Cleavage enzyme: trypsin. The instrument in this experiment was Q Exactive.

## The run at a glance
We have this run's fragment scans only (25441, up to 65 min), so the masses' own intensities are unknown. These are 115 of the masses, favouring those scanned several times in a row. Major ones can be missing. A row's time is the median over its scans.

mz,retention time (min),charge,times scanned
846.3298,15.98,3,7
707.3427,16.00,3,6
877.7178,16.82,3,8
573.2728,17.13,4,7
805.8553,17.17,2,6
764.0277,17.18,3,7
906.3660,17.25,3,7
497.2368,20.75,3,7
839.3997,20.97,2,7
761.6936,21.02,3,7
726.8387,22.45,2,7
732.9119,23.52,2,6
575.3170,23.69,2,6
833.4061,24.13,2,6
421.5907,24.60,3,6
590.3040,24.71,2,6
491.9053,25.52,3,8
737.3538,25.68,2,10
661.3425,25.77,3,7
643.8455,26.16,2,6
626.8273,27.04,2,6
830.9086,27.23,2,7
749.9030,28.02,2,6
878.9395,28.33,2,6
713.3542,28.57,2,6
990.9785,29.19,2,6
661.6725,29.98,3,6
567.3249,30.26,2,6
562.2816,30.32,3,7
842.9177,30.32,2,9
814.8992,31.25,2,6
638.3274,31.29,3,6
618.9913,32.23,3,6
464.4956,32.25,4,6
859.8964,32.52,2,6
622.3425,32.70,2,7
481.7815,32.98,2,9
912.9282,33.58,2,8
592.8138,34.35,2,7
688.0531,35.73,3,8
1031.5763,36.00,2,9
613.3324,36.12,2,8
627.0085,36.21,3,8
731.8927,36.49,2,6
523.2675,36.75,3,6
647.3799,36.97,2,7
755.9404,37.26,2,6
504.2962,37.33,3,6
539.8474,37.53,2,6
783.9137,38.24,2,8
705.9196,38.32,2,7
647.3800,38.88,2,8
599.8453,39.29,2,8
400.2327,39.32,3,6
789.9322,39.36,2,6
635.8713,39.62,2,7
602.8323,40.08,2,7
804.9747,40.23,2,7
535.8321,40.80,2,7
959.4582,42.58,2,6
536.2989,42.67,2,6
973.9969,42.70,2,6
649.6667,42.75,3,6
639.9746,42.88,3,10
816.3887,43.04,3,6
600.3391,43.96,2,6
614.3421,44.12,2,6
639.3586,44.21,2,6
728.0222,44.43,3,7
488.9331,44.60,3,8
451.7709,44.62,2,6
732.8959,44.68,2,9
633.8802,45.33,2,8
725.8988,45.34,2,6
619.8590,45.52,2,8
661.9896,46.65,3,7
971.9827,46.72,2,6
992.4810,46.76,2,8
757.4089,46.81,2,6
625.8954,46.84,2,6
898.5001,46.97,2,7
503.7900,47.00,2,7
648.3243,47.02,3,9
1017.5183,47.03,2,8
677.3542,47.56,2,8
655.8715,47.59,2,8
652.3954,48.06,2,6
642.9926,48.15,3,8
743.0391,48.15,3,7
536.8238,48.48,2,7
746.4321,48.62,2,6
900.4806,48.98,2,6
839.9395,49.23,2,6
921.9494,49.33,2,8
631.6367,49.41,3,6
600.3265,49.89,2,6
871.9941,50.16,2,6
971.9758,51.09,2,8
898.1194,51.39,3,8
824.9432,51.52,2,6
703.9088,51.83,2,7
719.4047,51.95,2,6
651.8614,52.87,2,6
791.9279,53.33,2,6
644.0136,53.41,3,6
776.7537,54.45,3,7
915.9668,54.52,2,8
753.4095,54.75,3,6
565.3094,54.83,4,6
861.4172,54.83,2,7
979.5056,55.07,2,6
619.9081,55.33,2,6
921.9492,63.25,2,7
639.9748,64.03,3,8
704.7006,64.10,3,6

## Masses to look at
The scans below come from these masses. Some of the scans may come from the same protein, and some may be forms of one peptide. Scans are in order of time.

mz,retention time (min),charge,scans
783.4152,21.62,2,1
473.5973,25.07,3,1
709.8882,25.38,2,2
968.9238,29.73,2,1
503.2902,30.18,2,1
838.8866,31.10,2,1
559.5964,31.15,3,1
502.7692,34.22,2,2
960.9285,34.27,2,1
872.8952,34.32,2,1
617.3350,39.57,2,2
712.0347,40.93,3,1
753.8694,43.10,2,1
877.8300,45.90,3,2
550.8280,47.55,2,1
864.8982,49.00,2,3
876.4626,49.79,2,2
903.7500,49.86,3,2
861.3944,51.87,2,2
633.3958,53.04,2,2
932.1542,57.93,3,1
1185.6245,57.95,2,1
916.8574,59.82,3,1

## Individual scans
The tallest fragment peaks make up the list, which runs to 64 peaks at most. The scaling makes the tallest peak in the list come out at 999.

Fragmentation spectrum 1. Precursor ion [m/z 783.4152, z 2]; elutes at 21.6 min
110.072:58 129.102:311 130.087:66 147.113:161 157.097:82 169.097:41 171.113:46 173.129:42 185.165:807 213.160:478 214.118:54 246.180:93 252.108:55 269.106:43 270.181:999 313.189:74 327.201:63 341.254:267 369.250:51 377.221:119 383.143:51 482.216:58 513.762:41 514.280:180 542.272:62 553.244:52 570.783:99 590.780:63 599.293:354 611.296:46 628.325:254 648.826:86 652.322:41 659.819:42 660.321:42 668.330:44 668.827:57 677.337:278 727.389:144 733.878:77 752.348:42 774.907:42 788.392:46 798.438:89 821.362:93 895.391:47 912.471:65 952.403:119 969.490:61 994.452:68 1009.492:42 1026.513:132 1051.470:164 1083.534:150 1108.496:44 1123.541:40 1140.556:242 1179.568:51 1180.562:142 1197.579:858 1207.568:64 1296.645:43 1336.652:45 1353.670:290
Likeliest peptide: VIGVGGGGGNAVNHMVK
Posterior probability: 99%
Peaks accounted for: 147.11 [y1], 246.18 [y2], 377.22 [y3], 514.28 [y4], 628.33 [y5], 727.39 [y6], 912.47 [y8], 969.49 [y9], 1026.51 [y10], 513.76 [y10 2+], 1083.53 [y11], 542.27 [y11 2+], 1140.56 [y12], 570.78 [y12 2+], 1197.58 [y13], 599.29 [y13 2+], 1296.65 [y14], 648.83 [y14 2+], 1353.67 [y15], 677.34 [y15 2+], 733.88 [y16 2+], 213.16 [b2], 270.18 [b3], 369.25 [b4], 129.10 [y1-H2O], 130.09 [y1-NH3], 611.30 [y5-NH3], 1009.49 [y10-NH3], 590.78 [y13-NH3 2+], 1336.65 [y15-NH3], 668.83 [y15-NH3 2+], 185.17 [a2], 341.25 [a4], 774.91 [precursor-NH3 2+], 157.10 [internal-GV], 171.11 [internal-IG], 214.12 [internal-VN], 252.11 [internal-NH], 269.11 [internal-HM], 327.20 [internal-IGVG], 482.22 [internal-VNHM], 110.07 [imm. H]

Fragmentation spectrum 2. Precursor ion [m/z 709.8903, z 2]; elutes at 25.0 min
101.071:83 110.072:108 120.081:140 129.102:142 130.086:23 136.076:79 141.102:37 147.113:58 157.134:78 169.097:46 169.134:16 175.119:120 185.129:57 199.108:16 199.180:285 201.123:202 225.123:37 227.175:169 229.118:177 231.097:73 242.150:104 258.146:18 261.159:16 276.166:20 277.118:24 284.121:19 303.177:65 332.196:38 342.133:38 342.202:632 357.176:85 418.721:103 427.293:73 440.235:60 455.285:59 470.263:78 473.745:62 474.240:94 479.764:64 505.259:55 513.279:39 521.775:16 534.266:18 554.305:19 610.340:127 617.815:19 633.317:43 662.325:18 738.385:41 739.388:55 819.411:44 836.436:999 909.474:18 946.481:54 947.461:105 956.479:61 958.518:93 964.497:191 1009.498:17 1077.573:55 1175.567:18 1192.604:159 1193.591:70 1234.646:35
Likeliest peptide: ILDIQPEGLHQR
Posterior probability: 99%
Peaks accounted for: 175.12 [y1], 303.18 [y2], 440.24 [y3], 610.34 [y5], 739.39 [y6], 836.44 [y7], 418.72 [y7 2+], 964.50 [y8], 1077.57 [y9], 1192.60 [y10], 227.18 [b2], 342.20 [b3], 455.29 [b4], 819.41 [y7-NH3], 946.48 [y8-H2O], 947.46 [y8-NH3], 473.75 [y8-H2O 2+], 474.24 [y8-NH3 2+], 1175.57 [y10-NH3], 199.18 [a2], 427.29 [a4], 201.12 [internal-LD-CO], 229.12 [internal-LD], 242.15 [internal-IQ], 284.12 [internal-PEG], 357.18 [internal-DIQ], 470.26 [internal-LDIQ], 534.27 [internal-PEGLH], 662.33 [internal-PEGLHQ], 101.07 [imm. Q], 110.07 [imm. H]

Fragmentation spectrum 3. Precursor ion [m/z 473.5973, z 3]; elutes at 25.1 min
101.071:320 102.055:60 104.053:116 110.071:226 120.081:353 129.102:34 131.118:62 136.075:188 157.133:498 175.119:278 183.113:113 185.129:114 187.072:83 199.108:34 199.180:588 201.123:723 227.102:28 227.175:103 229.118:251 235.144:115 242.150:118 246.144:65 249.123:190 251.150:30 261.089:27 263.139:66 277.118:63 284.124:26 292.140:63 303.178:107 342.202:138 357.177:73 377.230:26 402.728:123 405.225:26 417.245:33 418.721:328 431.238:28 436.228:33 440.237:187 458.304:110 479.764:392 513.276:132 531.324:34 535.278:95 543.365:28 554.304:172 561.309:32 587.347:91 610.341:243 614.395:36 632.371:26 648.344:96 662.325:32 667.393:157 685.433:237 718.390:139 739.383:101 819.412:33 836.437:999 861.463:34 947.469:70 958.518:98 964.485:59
Same neutral mass as scan 2, in a different charge state and at about the same time. Recurring here: that scan's y1, y2, y3, y5, y6, y7, y7 2+ and y8.
Likeliest peptide: ILDIQPEGLHQR
Posterior probability: 99%
Peaks accounted for: 175.12 [y1], 303.18 [y2], 440.24 [y3], 610.34 [y5], 739.38 [y6], 836.44 [y7], 418.72 [y7 2+], 964.49 [y8], 227.18 [b2], 342.20 [b3], 819.41 [y7-NH3], 947.47 [y8-NH3], 199.18 [a2], 284.12 [internal-PEG], 357.18 [internal-DIQ], 436.23 [internal-GLHQ], 662.33 [internal-PEGLHQ], 101.07 [imm. Q], 102.06 [imm. E], 110.07 [imm. H]

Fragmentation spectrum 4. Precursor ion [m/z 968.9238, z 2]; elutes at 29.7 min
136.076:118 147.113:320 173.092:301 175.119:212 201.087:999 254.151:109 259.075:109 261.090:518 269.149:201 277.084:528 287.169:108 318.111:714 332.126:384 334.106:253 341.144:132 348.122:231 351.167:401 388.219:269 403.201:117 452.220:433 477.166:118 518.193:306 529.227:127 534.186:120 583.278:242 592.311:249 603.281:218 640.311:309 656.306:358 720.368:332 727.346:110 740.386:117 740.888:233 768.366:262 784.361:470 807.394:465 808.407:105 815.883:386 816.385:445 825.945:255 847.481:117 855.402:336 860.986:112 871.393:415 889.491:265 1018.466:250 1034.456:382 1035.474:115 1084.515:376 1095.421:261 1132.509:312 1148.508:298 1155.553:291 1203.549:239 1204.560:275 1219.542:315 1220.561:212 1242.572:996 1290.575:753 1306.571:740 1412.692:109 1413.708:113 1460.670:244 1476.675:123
Likeliest peptide: AEMEGISANYSGAGFTGM[+15.9949]K
Posterior probability: 99%
Peaks accounted for: 147.11 [y1], 351.17 [y3], 452.22 [y4], 656.31 [y6], 727.35 [y7], 784.36 [y8], 871.39 [y9], 1034.46 [y10], 1148.51 [y11], 1219.54 [y12], 1306.57 [y13], 1476.68 [y15], 201.09 [b2], 332.13 [b3], 518.19 [b5], 287.17 [y3-CH4SO], 388.22 [y4-CH4SO], 592.31 [y6-CH4SO], 720.37 [y8-CH4SO], 807.39 [y9-CH4SO], 1242.57 [y13-CH4SO], 173.09 [a2], 318.11 [internal-MEG], 136.08 [imm. Y]

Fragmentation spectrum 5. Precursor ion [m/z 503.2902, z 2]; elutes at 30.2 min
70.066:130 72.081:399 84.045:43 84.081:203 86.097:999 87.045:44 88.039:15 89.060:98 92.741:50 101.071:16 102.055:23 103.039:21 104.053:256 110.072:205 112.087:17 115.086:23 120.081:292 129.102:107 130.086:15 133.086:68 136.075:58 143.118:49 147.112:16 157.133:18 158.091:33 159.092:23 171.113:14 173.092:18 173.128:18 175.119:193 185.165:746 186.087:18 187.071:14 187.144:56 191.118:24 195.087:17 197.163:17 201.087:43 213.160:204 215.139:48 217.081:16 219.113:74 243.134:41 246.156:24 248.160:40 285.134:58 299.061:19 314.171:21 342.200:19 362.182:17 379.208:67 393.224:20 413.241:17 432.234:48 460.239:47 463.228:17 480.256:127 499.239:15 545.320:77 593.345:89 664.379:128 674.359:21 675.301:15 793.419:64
Likeliest peptide: VIEAITGFR
Posterior probability: 99%
Peaks accounted for: 175.12 [y1], 379.21 [y3], 480.26 [y4], 593.35 [y5], 664.38 [y6], 793.42 [y7], 213.16 [b2], 342.20 [b3], 413.24 [b4], 158.09 [y1-NH3], 362.18 [y3-NH3], 463.23 [y4-NH3], 185.17 [a2], 173.09 [internal-EA-CO], 187.14 [internal-IT-CO], 201.09 [internal-EA], 215.14 [internal-IT], 243.13 [internal-IE], 314.17 [internal-IEA], 72.08 [imm. V], 84.05 [imm. E-H2O], 86.10 [imm. L/I], 102.06 [imm. E], 112.09 [imm. R-NH3], 120.08 [imm. F]

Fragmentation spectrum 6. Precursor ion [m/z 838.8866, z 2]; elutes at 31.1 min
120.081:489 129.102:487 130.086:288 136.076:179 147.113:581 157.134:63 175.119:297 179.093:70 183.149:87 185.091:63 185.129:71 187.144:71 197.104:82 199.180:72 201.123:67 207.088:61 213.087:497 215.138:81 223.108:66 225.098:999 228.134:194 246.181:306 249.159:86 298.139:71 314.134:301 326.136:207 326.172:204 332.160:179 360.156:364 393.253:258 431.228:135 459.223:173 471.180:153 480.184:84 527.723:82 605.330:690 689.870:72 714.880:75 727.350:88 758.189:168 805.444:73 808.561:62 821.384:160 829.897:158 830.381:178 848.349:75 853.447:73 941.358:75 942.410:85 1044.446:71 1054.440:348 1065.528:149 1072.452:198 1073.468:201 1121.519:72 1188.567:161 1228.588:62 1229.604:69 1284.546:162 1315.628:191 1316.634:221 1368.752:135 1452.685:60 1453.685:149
Likeliest peptide: HSHSYMESLPDFVK
Posterior probability: 99%
Peaks accounted for: 147.11 [y1], 246.18 [y2], 393.25 [y3], 605.33 [y5], 805.44 [y7], 1065.53 [y9], 1228.59 [y10], 1315.63 [y11], 1452.69 [y12], 225.10 [b2], 480.18 [b8 2+], 1072.45 [b9], 129.10 [y1-H2O], 130.09 [y1-NH3], 207.09 [b2-H2O], 941.36 [b8-H2O], 471.18 [b8-H2O 2+], 1054.44 [b9-H2O], 527.72 [b9-H2O 2+], 197.10 [a2], 830.38 [precursor-NH3 2+], 185.09 [internal-PD-CO], 201.12 [internal-SL], 213.09 [internal-PD], 326.17 [internal-LPD], 360.16 [internal-PDF], 459.22 [internal-PDFV], 120.08 [imm. F], 136.08 [imm. Y], 1316.63 [y11 13C]

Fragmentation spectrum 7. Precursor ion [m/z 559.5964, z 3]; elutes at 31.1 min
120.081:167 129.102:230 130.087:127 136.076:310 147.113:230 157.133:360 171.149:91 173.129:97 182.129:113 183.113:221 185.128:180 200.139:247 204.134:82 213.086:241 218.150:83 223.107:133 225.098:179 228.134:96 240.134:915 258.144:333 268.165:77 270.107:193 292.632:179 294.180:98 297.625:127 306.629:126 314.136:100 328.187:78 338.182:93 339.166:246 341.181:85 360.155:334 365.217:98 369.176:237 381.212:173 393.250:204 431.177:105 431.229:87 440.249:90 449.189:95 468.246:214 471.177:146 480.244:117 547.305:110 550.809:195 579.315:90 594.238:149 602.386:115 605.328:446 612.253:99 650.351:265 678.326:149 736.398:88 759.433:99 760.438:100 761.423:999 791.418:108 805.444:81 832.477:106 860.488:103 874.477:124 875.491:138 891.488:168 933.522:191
Same neutral mass as scan 6, in a different charge state and at about the same time. Recurring here: that scan's b2, y1, y3, y5 and y7.
Likeliest peptide: HSHSYMESLPDFVK
Posterior probability: 99%
Peaks accounted for: 147.11 [y1], 393.25 [y3], 605.33 [y5], 805.44 [y7], 225.10 [b2], 449.19 [b4], 612.25 [b5], 306.63 [b5 2+], 129.10 [y1-H2O], 130.09 [y1-NH3], 431.18 [b4-H2O], 594.24 [b5-H2O], 297.63 [b5-H2O 2+], 471.18 [b8-H2O 2+], 360.16 [internal-PDF], 120.08 [imm. F], 136.08 [imm. Y]
Probable co-eluting peptide: QVQIAVDFAK (2+), giving 218.15 [y2], 228.13 [b2], 365.22 [y3], 480.24 [y4], 579.32 [y5], 650.35 [y6], 891.49 [y8]

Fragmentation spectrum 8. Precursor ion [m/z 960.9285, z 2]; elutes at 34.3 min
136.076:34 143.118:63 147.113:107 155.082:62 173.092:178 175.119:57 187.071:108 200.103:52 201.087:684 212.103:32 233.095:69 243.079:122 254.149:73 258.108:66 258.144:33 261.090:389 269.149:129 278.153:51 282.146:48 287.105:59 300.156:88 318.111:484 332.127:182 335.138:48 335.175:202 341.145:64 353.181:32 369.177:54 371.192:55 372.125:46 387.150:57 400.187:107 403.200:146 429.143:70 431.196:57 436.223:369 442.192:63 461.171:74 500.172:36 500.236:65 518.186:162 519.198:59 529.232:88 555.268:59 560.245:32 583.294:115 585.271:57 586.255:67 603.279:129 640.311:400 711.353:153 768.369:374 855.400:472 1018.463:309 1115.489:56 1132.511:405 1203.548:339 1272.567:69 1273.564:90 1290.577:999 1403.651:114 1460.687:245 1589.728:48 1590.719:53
Against scan 4, this peptide measures about 15.99 Da lighter. The peaks in common include scan 4's b2, b3, b5 and y1. Shifted by that mass: that scan's y3 to 335.18, y4 to 436.22, y6 to 640.31, y7 to 711.35, y8 to 768.37.
Likeliest peptide: AEMEGISANYSGAGFTGMK
Posterior probability: 99%
Peaks accounted for: 147.11 [y1], 278.15 [y2], 335.18 [y3], 436.22 [y4], 583.29 [y5], 640.31 [y6], 711.35 [y7], 768.37 [y8], 855.40 [y9], 1018.46 [y10], 1132.51 [y11], 1203.55 [y12], 1290.58 [y13], 1403.65 [y14], 1460.69 [y15], 1589.73 [y16], 201.09 [b2], 332.13 [b3], 461.17 [b4], 518.19 [b5], 1115.49 [y11-NH3], 1272.57 [y13-H2O], 1273.56 [y13-NH3], 173.09 [a2], 187.07 [internal-EG], 233.10 [internal-EM-CO], 243.08 [internal-EM-H2O], 258.14 [internal-GIS], 261.09 [internal-EM], 282.15 [internal-EGI-H2O], 300.16 [internal-EGI], 318.11 [internal-MEG], 431.20 [internal-MEGI], 136.08 [imm. Y], 1590.72 [y16 13C]

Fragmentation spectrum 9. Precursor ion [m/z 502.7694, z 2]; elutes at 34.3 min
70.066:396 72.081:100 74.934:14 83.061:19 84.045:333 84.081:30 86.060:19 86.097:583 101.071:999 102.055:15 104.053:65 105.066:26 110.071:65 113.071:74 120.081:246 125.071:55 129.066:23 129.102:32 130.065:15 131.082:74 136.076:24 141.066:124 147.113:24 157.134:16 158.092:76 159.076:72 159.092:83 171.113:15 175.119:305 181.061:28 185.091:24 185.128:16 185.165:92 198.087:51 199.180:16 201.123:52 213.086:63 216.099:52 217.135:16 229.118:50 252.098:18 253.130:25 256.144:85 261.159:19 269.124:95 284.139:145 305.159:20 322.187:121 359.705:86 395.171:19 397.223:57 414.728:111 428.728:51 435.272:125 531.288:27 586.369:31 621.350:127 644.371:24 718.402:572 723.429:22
Likeliest peptide: ASQPWLFR
Posterior probability: 99%
Peaks accounted for: 175.12 [y1], 322.19 [y2], 435.27 [y3], 621.35 [y4], 718.40 [y5], 359.71 [y5 2+], 159.08 [b2], 158.09 [y1-NH3], 305.16 [y2-NH3], 141.07 [b2-H2O], 269.12 [b3-H2O], 131.08 [a2], 198.09 [internal-SQ-H2O], 216.10 [internal-SQ], 256.14 [internal-PW-CO], 261.16 [internal-LF], 284.14 [internal-PW], 397.22 [internal-PWL], 70.07 [imm. P], 84.05 [imm. Q-NH3], 86.10 [imm. L/I], 101.07 [imm. Q], 120.08 [imm. F], 159.09 [imm. W]

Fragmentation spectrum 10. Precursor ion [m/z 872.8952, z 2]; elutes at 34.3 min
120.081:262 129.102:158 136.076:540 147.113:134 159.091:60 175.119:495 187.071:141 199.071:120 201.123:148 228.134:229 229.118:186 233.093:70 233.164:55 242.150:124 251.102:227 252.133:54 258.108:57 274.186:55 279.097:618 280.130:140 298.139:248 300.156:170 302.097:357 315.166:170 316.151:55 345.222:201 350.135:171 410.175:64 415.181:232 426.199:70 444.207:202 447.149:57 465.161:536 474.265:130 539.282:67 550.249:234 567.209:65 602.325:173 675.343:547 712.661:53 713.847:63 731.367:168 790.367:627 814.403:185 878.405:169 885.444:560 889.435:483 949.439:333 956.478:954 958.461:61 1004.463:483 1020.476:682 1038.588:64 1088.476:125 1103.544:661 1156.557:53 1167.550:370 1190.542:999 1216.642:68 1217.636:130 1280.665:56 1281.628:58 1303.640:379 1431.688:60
Likeliest peptide: YDADLFAAM[+15.9949]EQEAVR
Posterior probability: 99%
Peaks accounted for: 175.12 [y1], 274.19 [y2], 345.22 [y3], 474.27 [y4], 602.33 [y5], 731.37 [y6], 878.41 [y7], 949.44 [y8], 1020.48 [y9], 1167.55 [y10], 279.10 [b2], 350.14 [b3], 465.16 [b4], 814.40 [y7-CH4SO], 885.44 [y8-CH4SO], 956.48 [y9-CH4SO], 1103.54 [y10-CH4SO], 447.15 [b4-H2O], 251.10 [a2], 300.16 [internal-ADL], 302.10 [internal-DAD], 415.18 [internal-DADL], 120.08 [imm. F], 136.08 [imm. Y]

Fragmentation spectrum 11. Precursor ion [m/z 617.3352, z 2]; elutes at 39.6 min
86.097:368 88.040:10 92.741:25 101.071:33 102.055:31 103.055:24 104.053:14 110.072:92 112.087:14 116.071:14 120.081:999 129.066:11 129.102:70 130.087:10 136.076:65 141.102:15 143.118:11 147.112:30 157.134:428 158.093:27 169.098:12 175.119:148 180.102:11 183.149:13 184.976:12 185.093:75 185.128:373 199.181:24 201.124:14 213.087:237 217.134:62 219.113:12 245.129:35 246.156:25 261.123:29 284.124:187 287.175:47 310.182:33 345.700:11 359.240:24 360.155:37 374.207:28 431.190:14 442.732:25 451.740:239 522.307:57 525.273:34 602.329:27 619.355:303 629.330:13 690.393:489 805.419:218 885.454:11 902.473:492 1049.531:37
Likeliest peptide: ALFPDAPYIAR
Posterior probability: 99%
Peaks accounted for: 175.12 [y1], 246.16 [y2], 359.24 [y3], 522.31 [y4], 619.36 [y5], 310.18 [y5 2+], 690.39 [y6], 345.70 [y6 2+], 805.42 [y7], 902.47 [y8], 451.74 [y8 2+], 525.27 [y9 2+], 185.13 [b2], 158.09 [y1-NH3], 602.33 [y5-NH3], 885.45 [y8-NH3], 442.73 [y8-H2O 2+], 157.13 [a2], 141.10 [internal-AP-CO], 169.10 [internal-AP], 185.09 [internal-PD-CO], 213.09 [internal-PD], 217.13 [internal-FP-CO], 245.13 [internal-FP], 261.12 [internal-PY], 284.12 [internal-PDA], 360.16 [internal-FPD], 374.21 [internal-PYI], 431.19 [internal-FPDA], 86.10 [imm. L/I], 88.04 [imm. D], 112.09 [imm. R-NH3], 120.08 [imm. F], 136.08 [imm. Y]

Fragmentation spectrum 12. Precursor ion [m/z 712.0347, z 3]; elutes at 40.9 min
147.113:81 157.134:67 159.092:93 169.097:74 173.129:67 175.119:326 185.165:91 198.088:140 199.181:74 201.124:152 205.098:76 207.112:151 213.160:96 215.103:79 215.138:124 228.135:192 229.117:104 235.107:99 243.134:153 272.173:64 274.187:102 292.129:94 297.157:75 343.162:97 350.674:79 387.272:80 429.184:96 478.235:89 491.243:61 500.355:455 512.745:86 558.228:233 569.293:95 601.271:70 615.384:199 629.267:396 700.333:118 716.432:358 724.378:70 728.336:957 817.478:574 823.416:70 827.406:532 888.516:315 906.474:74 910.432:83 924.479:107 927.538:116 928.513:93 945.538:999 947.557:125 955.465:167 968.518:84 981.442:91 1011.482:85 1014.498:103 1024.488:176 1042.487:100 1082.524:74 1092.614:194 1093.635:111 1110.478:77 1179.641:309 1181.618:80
Likeliest peptide: AGYHEAVVQSFGATTDLLVR
Posterior probability: 99%
Peaks accounted for: 175.12 [y1], 274.19 [y2], 387.27 [y3], 500.36 [y4], 615.38 [y5], 716.43 [y6], 817.48 [y7], 888.52 [y8], 945.54 [y9], 1092.61 [y10], 1179.64 [y11], 292.13 [b3], 429.18 [b4], 558.23 [b5], 629.27 [b6], 728.34 [b7], 827.41 [b8], 955.47 [b9], 478.24 [b9 2+], 1042.49 [b10], 928.51 [y9-NH3], 1024.49 [b10-H2O], 512.75 [b10-H2O 2+], 601.27 [a6], 1014.50 [a10], 185.17 [internal-LV-CO], 201.12 [internal-DL-CO], 205.10 [internal-FG], 207.11 [internal-SF-CO], 213.16 [internal-LV], 228.14 [internal-VQ], 229.12 [internal-DL], 235.11 [internal-SF]

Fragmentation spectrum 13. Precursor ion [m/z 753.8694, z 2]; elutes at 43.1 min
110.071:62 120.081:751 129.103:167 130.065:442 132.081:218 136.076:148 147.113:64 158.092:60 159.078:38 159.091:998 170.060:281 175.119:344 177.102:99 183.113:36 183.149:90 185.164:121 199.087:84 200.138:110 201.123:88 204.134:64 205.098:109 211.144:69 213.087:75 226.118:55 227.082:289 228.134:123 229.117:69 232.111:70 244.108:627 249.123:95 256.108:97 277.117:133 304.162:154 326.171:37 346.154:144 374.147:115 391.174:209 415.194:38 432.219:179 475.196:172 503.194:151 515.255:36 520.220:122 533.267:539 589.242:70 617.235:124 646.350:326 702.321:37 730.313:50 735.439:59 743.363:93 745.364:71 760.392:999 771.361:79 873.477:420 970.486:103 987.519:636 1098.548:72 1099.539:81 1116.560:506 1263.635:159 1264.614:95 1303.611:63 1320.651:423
Likeliest peptide: WGFENLNITQER
Posterior probability: 99%
Peaks accounted for: 175.12 [y1], 304.16 [y2], 432.22 [y3], 533.27 [y4], 646.35 [y5], 760.39 [y6], 873.48 [y7], 987.52 [y8], 1116.56 [y9], 1263.64 [y10], 1320.65 [y11], 244.11 [b2], 391.17 [b3], 520.22 [b4], 158.09 [y1-NH3], 415.19 [y3-NH3], 515.26 [y4-H2O], 743.36 [y6-NH3], 970.49 [y8-NH3], 1098.55 [y9-H2O], 1099.54 [y9-NH3], 617.24 [b5-NH3], 730.31 [b6-NH3], 177.10 [internal-GF-CO], 200.14 [internal-NL-CO], 205.10 [internal-GF], 228.13 [internal-NL], 249.12 [internal-FE-CO], 277.12 [internal-FE], 120.08 [imm. F], 159.09 [imm. W]

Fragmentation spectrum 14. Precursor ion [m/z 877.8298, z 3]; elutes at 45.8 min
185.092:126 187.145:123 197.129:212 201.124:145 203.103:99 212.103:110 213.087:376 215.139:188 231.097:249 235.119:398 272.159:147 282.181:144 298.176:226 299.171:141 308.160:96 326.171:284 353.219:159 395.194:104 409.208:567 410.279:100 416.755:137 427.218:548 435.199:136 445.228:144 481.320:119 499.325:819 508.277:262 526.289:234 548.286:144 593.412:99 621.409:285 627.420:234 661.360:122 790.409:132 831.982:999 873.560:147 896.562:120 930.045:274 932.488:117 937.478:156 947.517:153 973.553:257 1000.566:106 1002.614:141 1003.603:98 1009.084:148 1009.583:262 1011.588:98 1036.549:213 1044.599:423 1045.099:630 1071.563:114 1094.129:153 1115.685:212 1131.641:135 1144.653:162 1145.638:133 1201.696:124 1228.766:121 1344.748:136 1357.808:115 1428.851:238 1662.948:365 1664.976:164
Likeliest peptide: ETITVAASPVPHAEILEFVKPALAK
Posterior probability: 99%
Peaks accounted for: 499.33 [y5], 627.42 [y6], 873.56 [y8], 1115.69 [y10], 1228.77 [y11], 1357.81 [y12], 1428.85 [y13], 1662.95 [y15], 831.98 [y15 2+], 930.05 [y17 2+], 973.55 [y18 2+], 1009.08 [y19 2+], 1044.60 [y20 2+], 1094.13 [y21 2+], 1144.65 [y22 2+], 231.10 [b2], 445.23 [b4], 201.12 [y2-NH3], 1000.57 [y19-NH3 2+], 213.09 [b2-H2O], 326.17 [b3-H2O], 427.22 [b4-H2O], 526.29 [b5-H2O], 203.10 [a2], 185.09 [internal-SP], 187.15 [internal-TI-CO], 197.13 [internal-PV], 215.14 [internal-TI], 235.12 [internal-PH], 272.16 [internal-TVA], 282.18 [internal-PAL], 353.22 [internal-PALA], 410.28 [internal-KPAL], 435.20 [internal-PHAE], 548.29 [internal-PHAEI], 1009.58 [y19 2+ 13C], 1045.10 [y20 2+ 13C]

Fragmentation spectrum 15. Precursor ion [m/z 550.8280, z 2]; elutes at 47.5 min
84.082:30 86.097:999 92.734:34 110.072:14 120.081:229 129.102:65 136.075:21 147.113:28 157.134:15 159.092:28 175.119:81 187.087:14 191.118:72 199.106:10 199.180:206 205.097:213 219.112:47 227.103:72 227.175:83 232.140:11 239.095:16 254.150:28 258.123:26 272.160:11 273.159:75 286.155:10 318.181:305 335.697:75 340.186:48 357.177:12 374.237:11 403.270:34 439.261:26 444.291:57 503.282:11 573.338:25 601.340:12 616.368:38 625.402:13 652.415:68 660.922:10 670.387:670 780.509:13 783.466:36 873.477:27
Likeliest peptide: FGLIPELVGR
Posterior probability: 99%
Peaks accounted for: 175.12 [y1], 232.14 [y2], 444.29 [y4], 573.34 [y5], 670.39 [y6], 335.70 [y6 2+], 783.47 [y7], 205.10 [b2], 318.18 [b3], 187.09 [b2-H2O], 199.11 [internal-PE-CO], 199.18 [internal-LI-CO], 227.10 [internal-PE], 227.18 [internal-LI], 340.19 [internal-IPE], 86.10 [imm. L/I], 120.08 [imm. F]

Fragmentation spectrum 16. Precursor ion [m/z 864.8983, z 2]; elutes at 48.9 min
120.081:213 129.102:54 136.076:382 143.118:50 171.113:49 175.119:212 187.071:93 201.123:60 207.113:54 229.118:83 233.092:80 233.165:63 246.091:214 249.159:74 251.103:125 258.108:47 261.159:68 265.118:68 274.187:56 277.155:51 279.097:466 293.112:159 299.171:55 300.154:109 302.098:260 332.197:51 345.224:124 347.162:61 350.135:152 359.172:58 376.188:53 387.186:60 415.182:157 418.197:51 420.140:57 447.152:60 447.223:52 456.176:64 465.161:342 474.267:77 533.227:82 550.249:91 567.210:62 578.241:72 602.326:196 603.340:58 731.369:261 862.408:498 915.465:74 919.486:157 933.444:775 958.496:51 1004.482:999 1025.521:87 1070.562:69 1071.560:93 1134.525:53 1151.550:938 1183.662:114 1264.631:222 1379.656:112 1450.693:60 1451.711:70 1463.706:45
Relative to scan 10, this peptide measures about 15.99 Da lighter. Shared peaks include scan 10's b3, b4, y1, y2, y3, y4, y5 and y6. Shifted by that mass: that scan's y7 to 862.41, y8 to 933.44, y9 to 1004.48, y10 to 1151.55.
Likeliest peptide: YDADLFAAMEQEAVR
Posterior probability: 99%
Peaks accounted for: 175.12 [y1], 274.19 [y2], 345.22 [y3], 474.27 [y4], 602.33 [y5], 731.37 [y6], 862.41 [y7], 933.44 [y8], 1004.48 [y9], 1151.55 [y10], 1264.63 [y11], 1379.66 [y12], 1450.69 [y13], 279.10 [b2], 350.14 [b3], 465.16 [b4], 578.24 [b5], 1134.53 [y10-NH3], 447.15 [b4-H2O], 251.10 [a2], 550.25 [a5], 143.12 [internal-AV-CO], 171.11 [internal-AV], 187.07 [internal-DA], 201.12 [internal-DL-CO], 229.12 [internal-DL], 233.17 [internal-LF-CO], 258.11 [internal-EQ], 261.16 [internal-LF], 300.15 [internal-ADL], 302.10 [internal-DAD], 332.20 [internal-LFA], 376.19 [internal-DLF], 415.18 [internal-DADL], 447.22 [internal-ADLF], 120.08 [imm. F], 136.08 [imm. Y]

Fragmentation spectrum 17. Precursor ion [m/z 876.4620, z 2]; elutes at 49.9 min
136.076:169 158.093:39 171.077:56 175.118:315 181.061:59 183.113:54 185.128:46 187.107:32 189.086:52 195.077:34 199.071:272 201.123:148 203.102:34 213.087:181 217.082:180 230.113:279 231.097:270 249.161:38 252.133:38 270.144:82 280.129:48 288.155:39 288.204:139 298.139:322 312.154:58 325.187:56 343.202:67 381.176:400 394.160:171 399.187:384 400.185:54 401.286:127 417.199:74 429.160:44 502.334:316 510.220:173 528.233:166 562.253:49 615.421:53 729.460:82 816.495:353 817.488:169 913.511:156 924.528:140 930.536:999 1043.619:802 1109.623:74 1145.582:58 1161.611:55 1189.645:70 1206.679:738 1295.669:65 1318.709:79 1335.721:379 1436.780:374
Likeliest peptide: DSITEYLNSNITLLR
Posterior probability: 99%
Peaks accounted for: 175.12 [y1], 288.20 [y2], 401.29 [y3], 502.33 [y4], 615.42 [y5], 729.46 [y6], 816.50 [y7], 930.54 [y8], 1043.62 [y9], 1206.68 [y10], 1335.72 [y11], 1436.78 [y12], 417.20 [b4], 158.09 [y1-NH3], 913.51 [y8-NH3], 1189.65 [y10-NH3], 1318.71 [y11-NH3], 298.14 [b3-H2O], 399.19 [b4-H2O], 528.23 [b5-H2O], 288.16 [a3], 183.11 [internal-SI-H2O], 201.12 [internal-SI], 203.10 [internal-TE-CO], 213.09 [internal-TE-H2O], 231.10 [internal-TE], 394.16 [internal-TEY], 136.08 [imm. Y]

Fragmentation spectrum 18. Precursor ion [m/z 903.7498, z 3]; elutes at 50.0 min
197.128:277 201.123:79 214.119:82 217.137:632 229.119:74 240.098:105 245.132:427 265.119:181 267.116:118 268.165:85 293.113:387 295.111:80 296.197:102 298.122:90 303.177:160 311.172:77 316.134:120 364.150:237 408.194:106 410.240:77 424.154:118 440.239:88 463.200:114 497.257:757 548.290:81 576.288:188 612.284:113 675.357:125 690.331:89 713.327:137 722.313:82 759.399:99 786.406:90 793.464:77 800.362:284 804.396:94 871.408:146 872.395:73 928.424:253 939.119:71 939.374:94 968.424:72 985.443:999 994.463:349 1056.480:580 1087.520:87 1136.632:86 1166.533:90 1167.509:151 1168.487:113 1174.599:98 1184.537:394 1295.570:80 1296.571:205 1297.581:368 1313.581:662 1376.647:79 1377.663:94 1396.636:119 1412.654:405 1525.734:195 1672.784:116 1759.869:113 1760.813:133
Likeliest peptide: LMYEANPMSFLVEQAGGASTDGHQR
Posterior probability: 99%
Peaks accounted for: 303.18 [y2], 440.24 [y3], 497.26 [y4], 612.28 [y5], 713.33 [y6], 800.36 [y7], 871.41 [y8], 928.42 [y9], 985.44 [y10], 1056.48 [y11], 1184.54 [y12], 1313.58 [y13], 1412.65 [y14], 1672.78 [y16], 994.46 [y19 2+], 245.13 [b2], 408.19 [b3], 722.31 [b6], 1297.58 [b11], 968.42 [y10-NH3], 1166.53 [y12-H2O], 1167.51 [y12-NH3], 1295.57 [y13-H2O], 1296.57 [y13-NH3], 217.14 [a2], 201.12 [internal-VE-CO], 229.12 [internal-VE], 265.12 [internal-YE-CO], 267.12 [internal-MY-CO], 293.11 [internal-YE], 295.11 [internal-MY], 298.12 [internal-PMS-H2O], 316.13 [internal-PMS], 364.15 [internal-YEA], 424.15 [internal-MYE], 463.20 [internal-PMSF], 576.29 [internal-PMSFL], 675.36 [internal-PMSFLV]

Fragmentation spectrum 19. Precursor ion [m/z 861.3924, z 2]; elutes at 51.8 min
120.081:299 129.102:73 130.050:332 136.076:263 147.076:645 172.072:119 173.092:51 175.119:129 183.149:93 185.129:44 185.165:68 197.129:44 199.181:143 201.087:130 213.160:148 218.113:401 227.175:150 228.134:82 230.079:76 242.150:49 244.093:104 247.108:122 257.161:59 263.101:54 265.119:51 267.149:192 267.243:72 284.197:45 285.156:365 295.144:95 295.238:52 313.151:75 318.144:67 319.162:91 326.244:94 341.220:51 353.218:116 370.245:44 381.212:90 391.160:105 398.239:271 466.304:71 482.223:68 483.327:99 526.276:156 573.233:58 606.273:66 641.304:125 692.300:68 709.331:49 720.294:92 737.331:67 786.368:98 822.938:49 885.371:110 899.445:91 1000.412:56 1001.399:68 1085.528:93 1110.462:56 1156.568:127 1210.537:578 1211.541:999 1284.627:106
Likeliest peptide: FFNDGGVFDQIYTAQ
Posterior probability: 90%
Peaks accounted for: 147.08 [y1], 218.11 [y2], 319.16 [y3], 482.22 [y4], 295.14 [b2], 737.33 [b7], 130.05 [y1-NH3], 201.09 [y2-NH3], 720.29 [b7-NH3], 1110.46 [b10-NH3], 267.15 [a2], 709.33 [a7], 230.08 [internal-DGG], 391.16 [internal-FDQ], 120.08 [imm. F], 136.08 [imm. Y]
Probable co-eluting peptide: LLNGIPIDEDDFFGR (2+), giving 175.12 [y1], 227.18 [b2], 341.22 [b3], 398.24 [b4], 526.28 [y4], 641.30 [y5], 885.37 [y7], 1210.54 [y10]

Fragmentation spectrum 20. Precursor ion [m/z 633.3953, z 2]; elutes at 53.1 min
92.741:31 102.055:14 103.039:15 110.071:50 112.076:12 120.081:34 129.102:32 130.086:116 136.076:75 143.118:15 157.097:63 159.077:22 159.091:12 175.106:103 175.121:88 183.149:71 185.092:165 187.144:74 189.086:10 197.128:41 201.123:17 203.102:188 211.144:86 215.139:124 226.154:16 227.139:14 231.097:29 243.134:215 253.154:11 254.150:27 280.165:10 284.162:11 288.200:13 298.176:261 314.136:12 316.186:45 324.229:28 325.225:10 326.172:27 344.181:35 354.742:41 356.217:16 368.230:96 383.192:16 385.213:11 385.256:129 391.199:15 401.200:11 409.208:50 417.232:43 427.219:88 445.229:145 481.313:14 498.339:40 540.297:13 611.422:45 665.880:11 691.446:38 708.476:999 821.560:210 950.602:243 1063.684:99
Likeliest peptide: TTIELPLLPLR
Posterior probability: 99%
Peaks accounted for: 175.12 [y1], 288.20 [y2], 385.26 [y3], 498.34 [y4], 611.42 [y5], 708.48 [y6], 354.74 [y6 2+], 821.56 [y7], 950.60 [y8], 1063.68 [y9], 203.10 [b2], 316.19 [b3], 445.23 [b4], 368.23 [y3-NH3], 481.31 [y4-NH3], 691.45 [y6-NH3], 185.09 [b2-H2O], 298.18 [b3-H2O], 427.22 [b4-H2O], 540.30 [b5-H2O], 175.11 [a2], 417.23 [a4], 183.15 [internal-LP-CO], 187.14 [internal-TI-CO], 197.13 [internal-TI-H2O], 211.14 [internal-LP], 215.14 [internal-TI], 243.13 [internal-IE], 324.23 [internal-LPL], 326.17 [internal-TIE-H2O], 344.18 [internal-TIE], 356.22 [internal-IEL], 102.06 [imm. E]

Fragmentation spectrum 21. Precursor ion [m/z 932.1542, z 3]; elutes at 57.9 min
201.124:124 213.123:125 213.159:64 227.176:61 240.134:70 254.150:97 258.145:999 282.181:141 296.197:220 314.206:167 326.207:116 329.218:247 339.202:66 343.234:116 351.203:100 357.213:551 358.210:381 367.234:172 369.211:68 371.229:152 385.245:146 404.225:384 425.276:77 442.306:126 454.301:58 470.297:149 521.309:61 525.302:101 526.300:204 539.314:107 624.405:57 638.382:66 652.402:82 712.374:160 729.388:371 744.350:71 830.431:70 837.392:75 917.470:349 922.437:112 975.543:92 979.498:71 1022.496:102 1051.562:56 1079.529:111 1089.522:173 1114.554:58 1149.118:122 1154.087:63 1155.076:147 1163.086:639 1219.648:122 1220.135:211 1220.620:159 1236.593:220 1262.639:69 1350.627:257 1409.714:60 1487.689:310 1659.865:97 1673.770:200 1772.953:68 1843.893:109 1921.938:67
Likeliest peptide: SGLVLPALSLGLWHNFGDSTPIDTQR
Posterior probability: 99%
Peaks accounted for: 404.23 [y3], 729.39 [y6], 830.43 [y7], 917.47 [y8], 1089.52 [y10], 1236.59 [y11], 1350.63 [y12], 1487.69 [y13], 744.35 [y13 2+], 1673.77 [y14], 837.39 [y14 2+], 1843.89 [y16], 922.44 [y16 2+], 1022.50 [y18 2+], 1114.55 [y20 2+], 1163.09 [y21 2+], 258.15 [b3], 357.21 [b4], 470.30 [b5], 638.38 [b7], 712.37 [y6-NH3], 1154.09 [y21-H2O 2+], 240.13 [b3-H2O], 339.20 [b4-H2O], 329.22 [a4], 201.12 [internal-LS], 213.16 [internal-LV], 282.18 [internal-LPA], 296.20 [internal-LSL-H2O], 314.21 [internal-LSL], 369.21 [internal-PALS], 371.23 [internal-LSLG], 385.25 [internal-ALSL]

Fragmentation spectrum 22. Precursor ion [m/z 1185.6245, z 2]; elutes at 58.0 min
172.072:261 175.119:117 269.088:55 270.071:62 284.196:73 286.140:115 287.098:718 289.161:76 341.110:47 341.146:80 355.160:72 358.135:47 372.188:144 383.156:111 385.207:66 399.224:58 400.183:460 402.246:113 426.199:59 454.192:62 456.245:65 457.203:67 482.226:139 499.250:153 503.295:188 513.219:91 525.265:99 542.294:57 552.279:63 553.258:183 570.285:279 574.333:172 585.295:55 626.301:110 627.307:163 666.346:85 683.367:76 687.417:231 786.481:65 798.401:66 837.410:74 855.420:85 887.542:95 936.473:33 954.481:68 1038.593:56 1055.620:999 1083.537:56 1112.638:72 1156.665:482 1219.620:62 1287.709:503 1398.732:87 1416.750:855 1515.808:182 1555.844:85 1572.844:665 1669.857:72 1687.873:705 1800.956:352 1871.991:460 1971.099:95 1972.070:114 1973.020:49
Likeliest peptide: NGDIVALDGVEMTPATVLATLNR
Posterior probability: 99%
Peaks accounted for: 175.12 [y1], 289.16 [y2], 402.25 [y3], 503.30 [y4], 574.33 [y5], 687.42 [y6], 786.48 [y7], 887.54 [y8], 1055.62 [y10], 1156.67 [y11], 1287.71 [y12], 1416.75 [y13], 1515.81 [y14], 1572.84 [y15], 1687.87 [y16], 1800.96 [y17], 1871.99 [y18], 172.07 [b2], 287.10 [b3], 400.18 [b4], 499.25 [b5], 570.29 [b6], 683.37 [b7], 798.40 [b8], 855.42 [b9], 954.48 [b10], 1083.54 [b11], 1038.59 [y10-NH3], 1398.73 [y13-H2O], 1669.86 [y16-H2O], 269.09 [b3-H2O], 270.07 [b3-NH3], 383.16 [b4-NH3], 482.23 [b5-NH3], 552.28 [b6-H2O], 553.26 [b6-NH3], 666.35 [b7-NH3], 837.41 [b9-H2O], 936.47 [b10-H2O], 372.19 [a4], 542.29 [a6], 284.20 [internal-IVA], 286.14 [internal-GDI], 385.21 [internal-GDIV], 399.22 [internal-DIVA]

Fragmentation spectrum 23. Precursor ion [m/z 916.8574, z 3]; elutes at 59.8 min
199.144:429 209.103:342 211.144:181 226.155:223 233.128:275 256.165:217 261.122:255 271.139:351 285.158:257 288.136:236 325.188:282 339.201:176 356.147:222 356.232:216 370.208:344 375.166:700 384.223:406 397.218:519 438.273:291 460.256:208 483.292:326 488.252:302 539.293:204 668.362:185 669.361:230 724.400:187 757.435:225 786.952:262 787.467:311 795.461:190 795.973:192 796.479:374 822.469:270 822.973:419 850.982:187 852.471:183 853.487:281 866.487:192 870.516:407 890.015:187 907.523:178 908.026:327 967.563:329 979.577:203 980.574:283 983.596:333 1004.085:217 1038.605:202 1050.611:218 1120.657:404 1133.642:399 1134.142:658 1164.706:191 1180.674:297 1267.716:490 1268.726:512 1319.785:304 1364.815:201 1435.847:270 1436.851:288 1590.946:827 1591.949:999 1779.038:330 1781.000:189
Likeliest peptide: VVGNLPYNISTPLIFHLLNNAGIIR
Posterior probability: 90%
Peaks accounted for: 757.44 [y7], 870.52 [y8], 983.60 [y9], 1120.66 [y10], 1267.72 [y11], 1590.95 [y14], 795.97 [y14 2+], 1779.04 [y16], 890.02 [y16 2+], 1133.64 [y20 2+], 199.14 [b2], 256.17 [b3], 370.21 [b4], 483.29 [b5], 853.49 [y8-NH3], 787.47 [y14-NH3 2+], 271.14 [internal-VGN], 285.16 [internal-GNL], 325.19 [internal-NLP], 375.17 [internal-PYN], 384.22 [internal-VGNL], 488.25 [internal-NLPY], 1134.14 [y20 2+ 13C], 1268.73 [y11 13C], 1591.95 [y14 13C]

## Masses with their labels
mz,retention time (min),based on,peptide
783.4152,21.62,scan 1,VIGVGGGGGNAVNHMVK
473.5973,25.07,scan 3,ILDIQPEGLHQR
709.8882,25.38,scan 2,ILDIQPEGLHQR
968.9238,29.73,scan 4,AEMEGISANYSGAGFTGM[+15.9949]K
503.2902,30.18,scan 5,VIEAITGFR
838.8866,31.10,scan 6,HSHSYMESLPDFVK
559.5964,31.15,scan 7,HSHSYMESLPDFVK
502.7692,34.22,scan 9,ASQPWLFR
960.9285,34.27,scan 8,AEMEGISANYSGAGFTGMK
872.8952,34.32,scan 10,YDADLFAAM[+15.9949]EQEAVR
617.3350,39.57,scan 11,ALFPDAPYIAR
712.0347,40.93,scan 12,AGYHEAVVQSFGATTDLLVR
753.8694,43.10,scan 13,WGFENLNITQER
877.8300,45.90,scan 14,ETITVAASPVPHAEILEFVKPALAK
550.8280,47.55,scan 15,FGLIPELVGR
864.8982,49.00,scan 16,YDADLFAAMEQEAVR
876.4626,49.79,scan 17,DSITEYLNSNITLLR
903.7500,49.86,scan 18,LMYEANPMSFLVEQAGGASTDGHQR
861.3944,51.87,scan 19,FFNDGGVFDQIYTAQ
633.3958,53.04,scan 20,TTIELPLLPLR
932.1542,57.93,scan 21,SGLVLPALSLGLWHNFGDSTPIDTQR
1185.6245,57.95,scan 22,NGDIVALDGVEMTPATVLATLNR
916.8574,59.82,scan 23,VVGNLPYNISTPLIFHLLNNAGIIR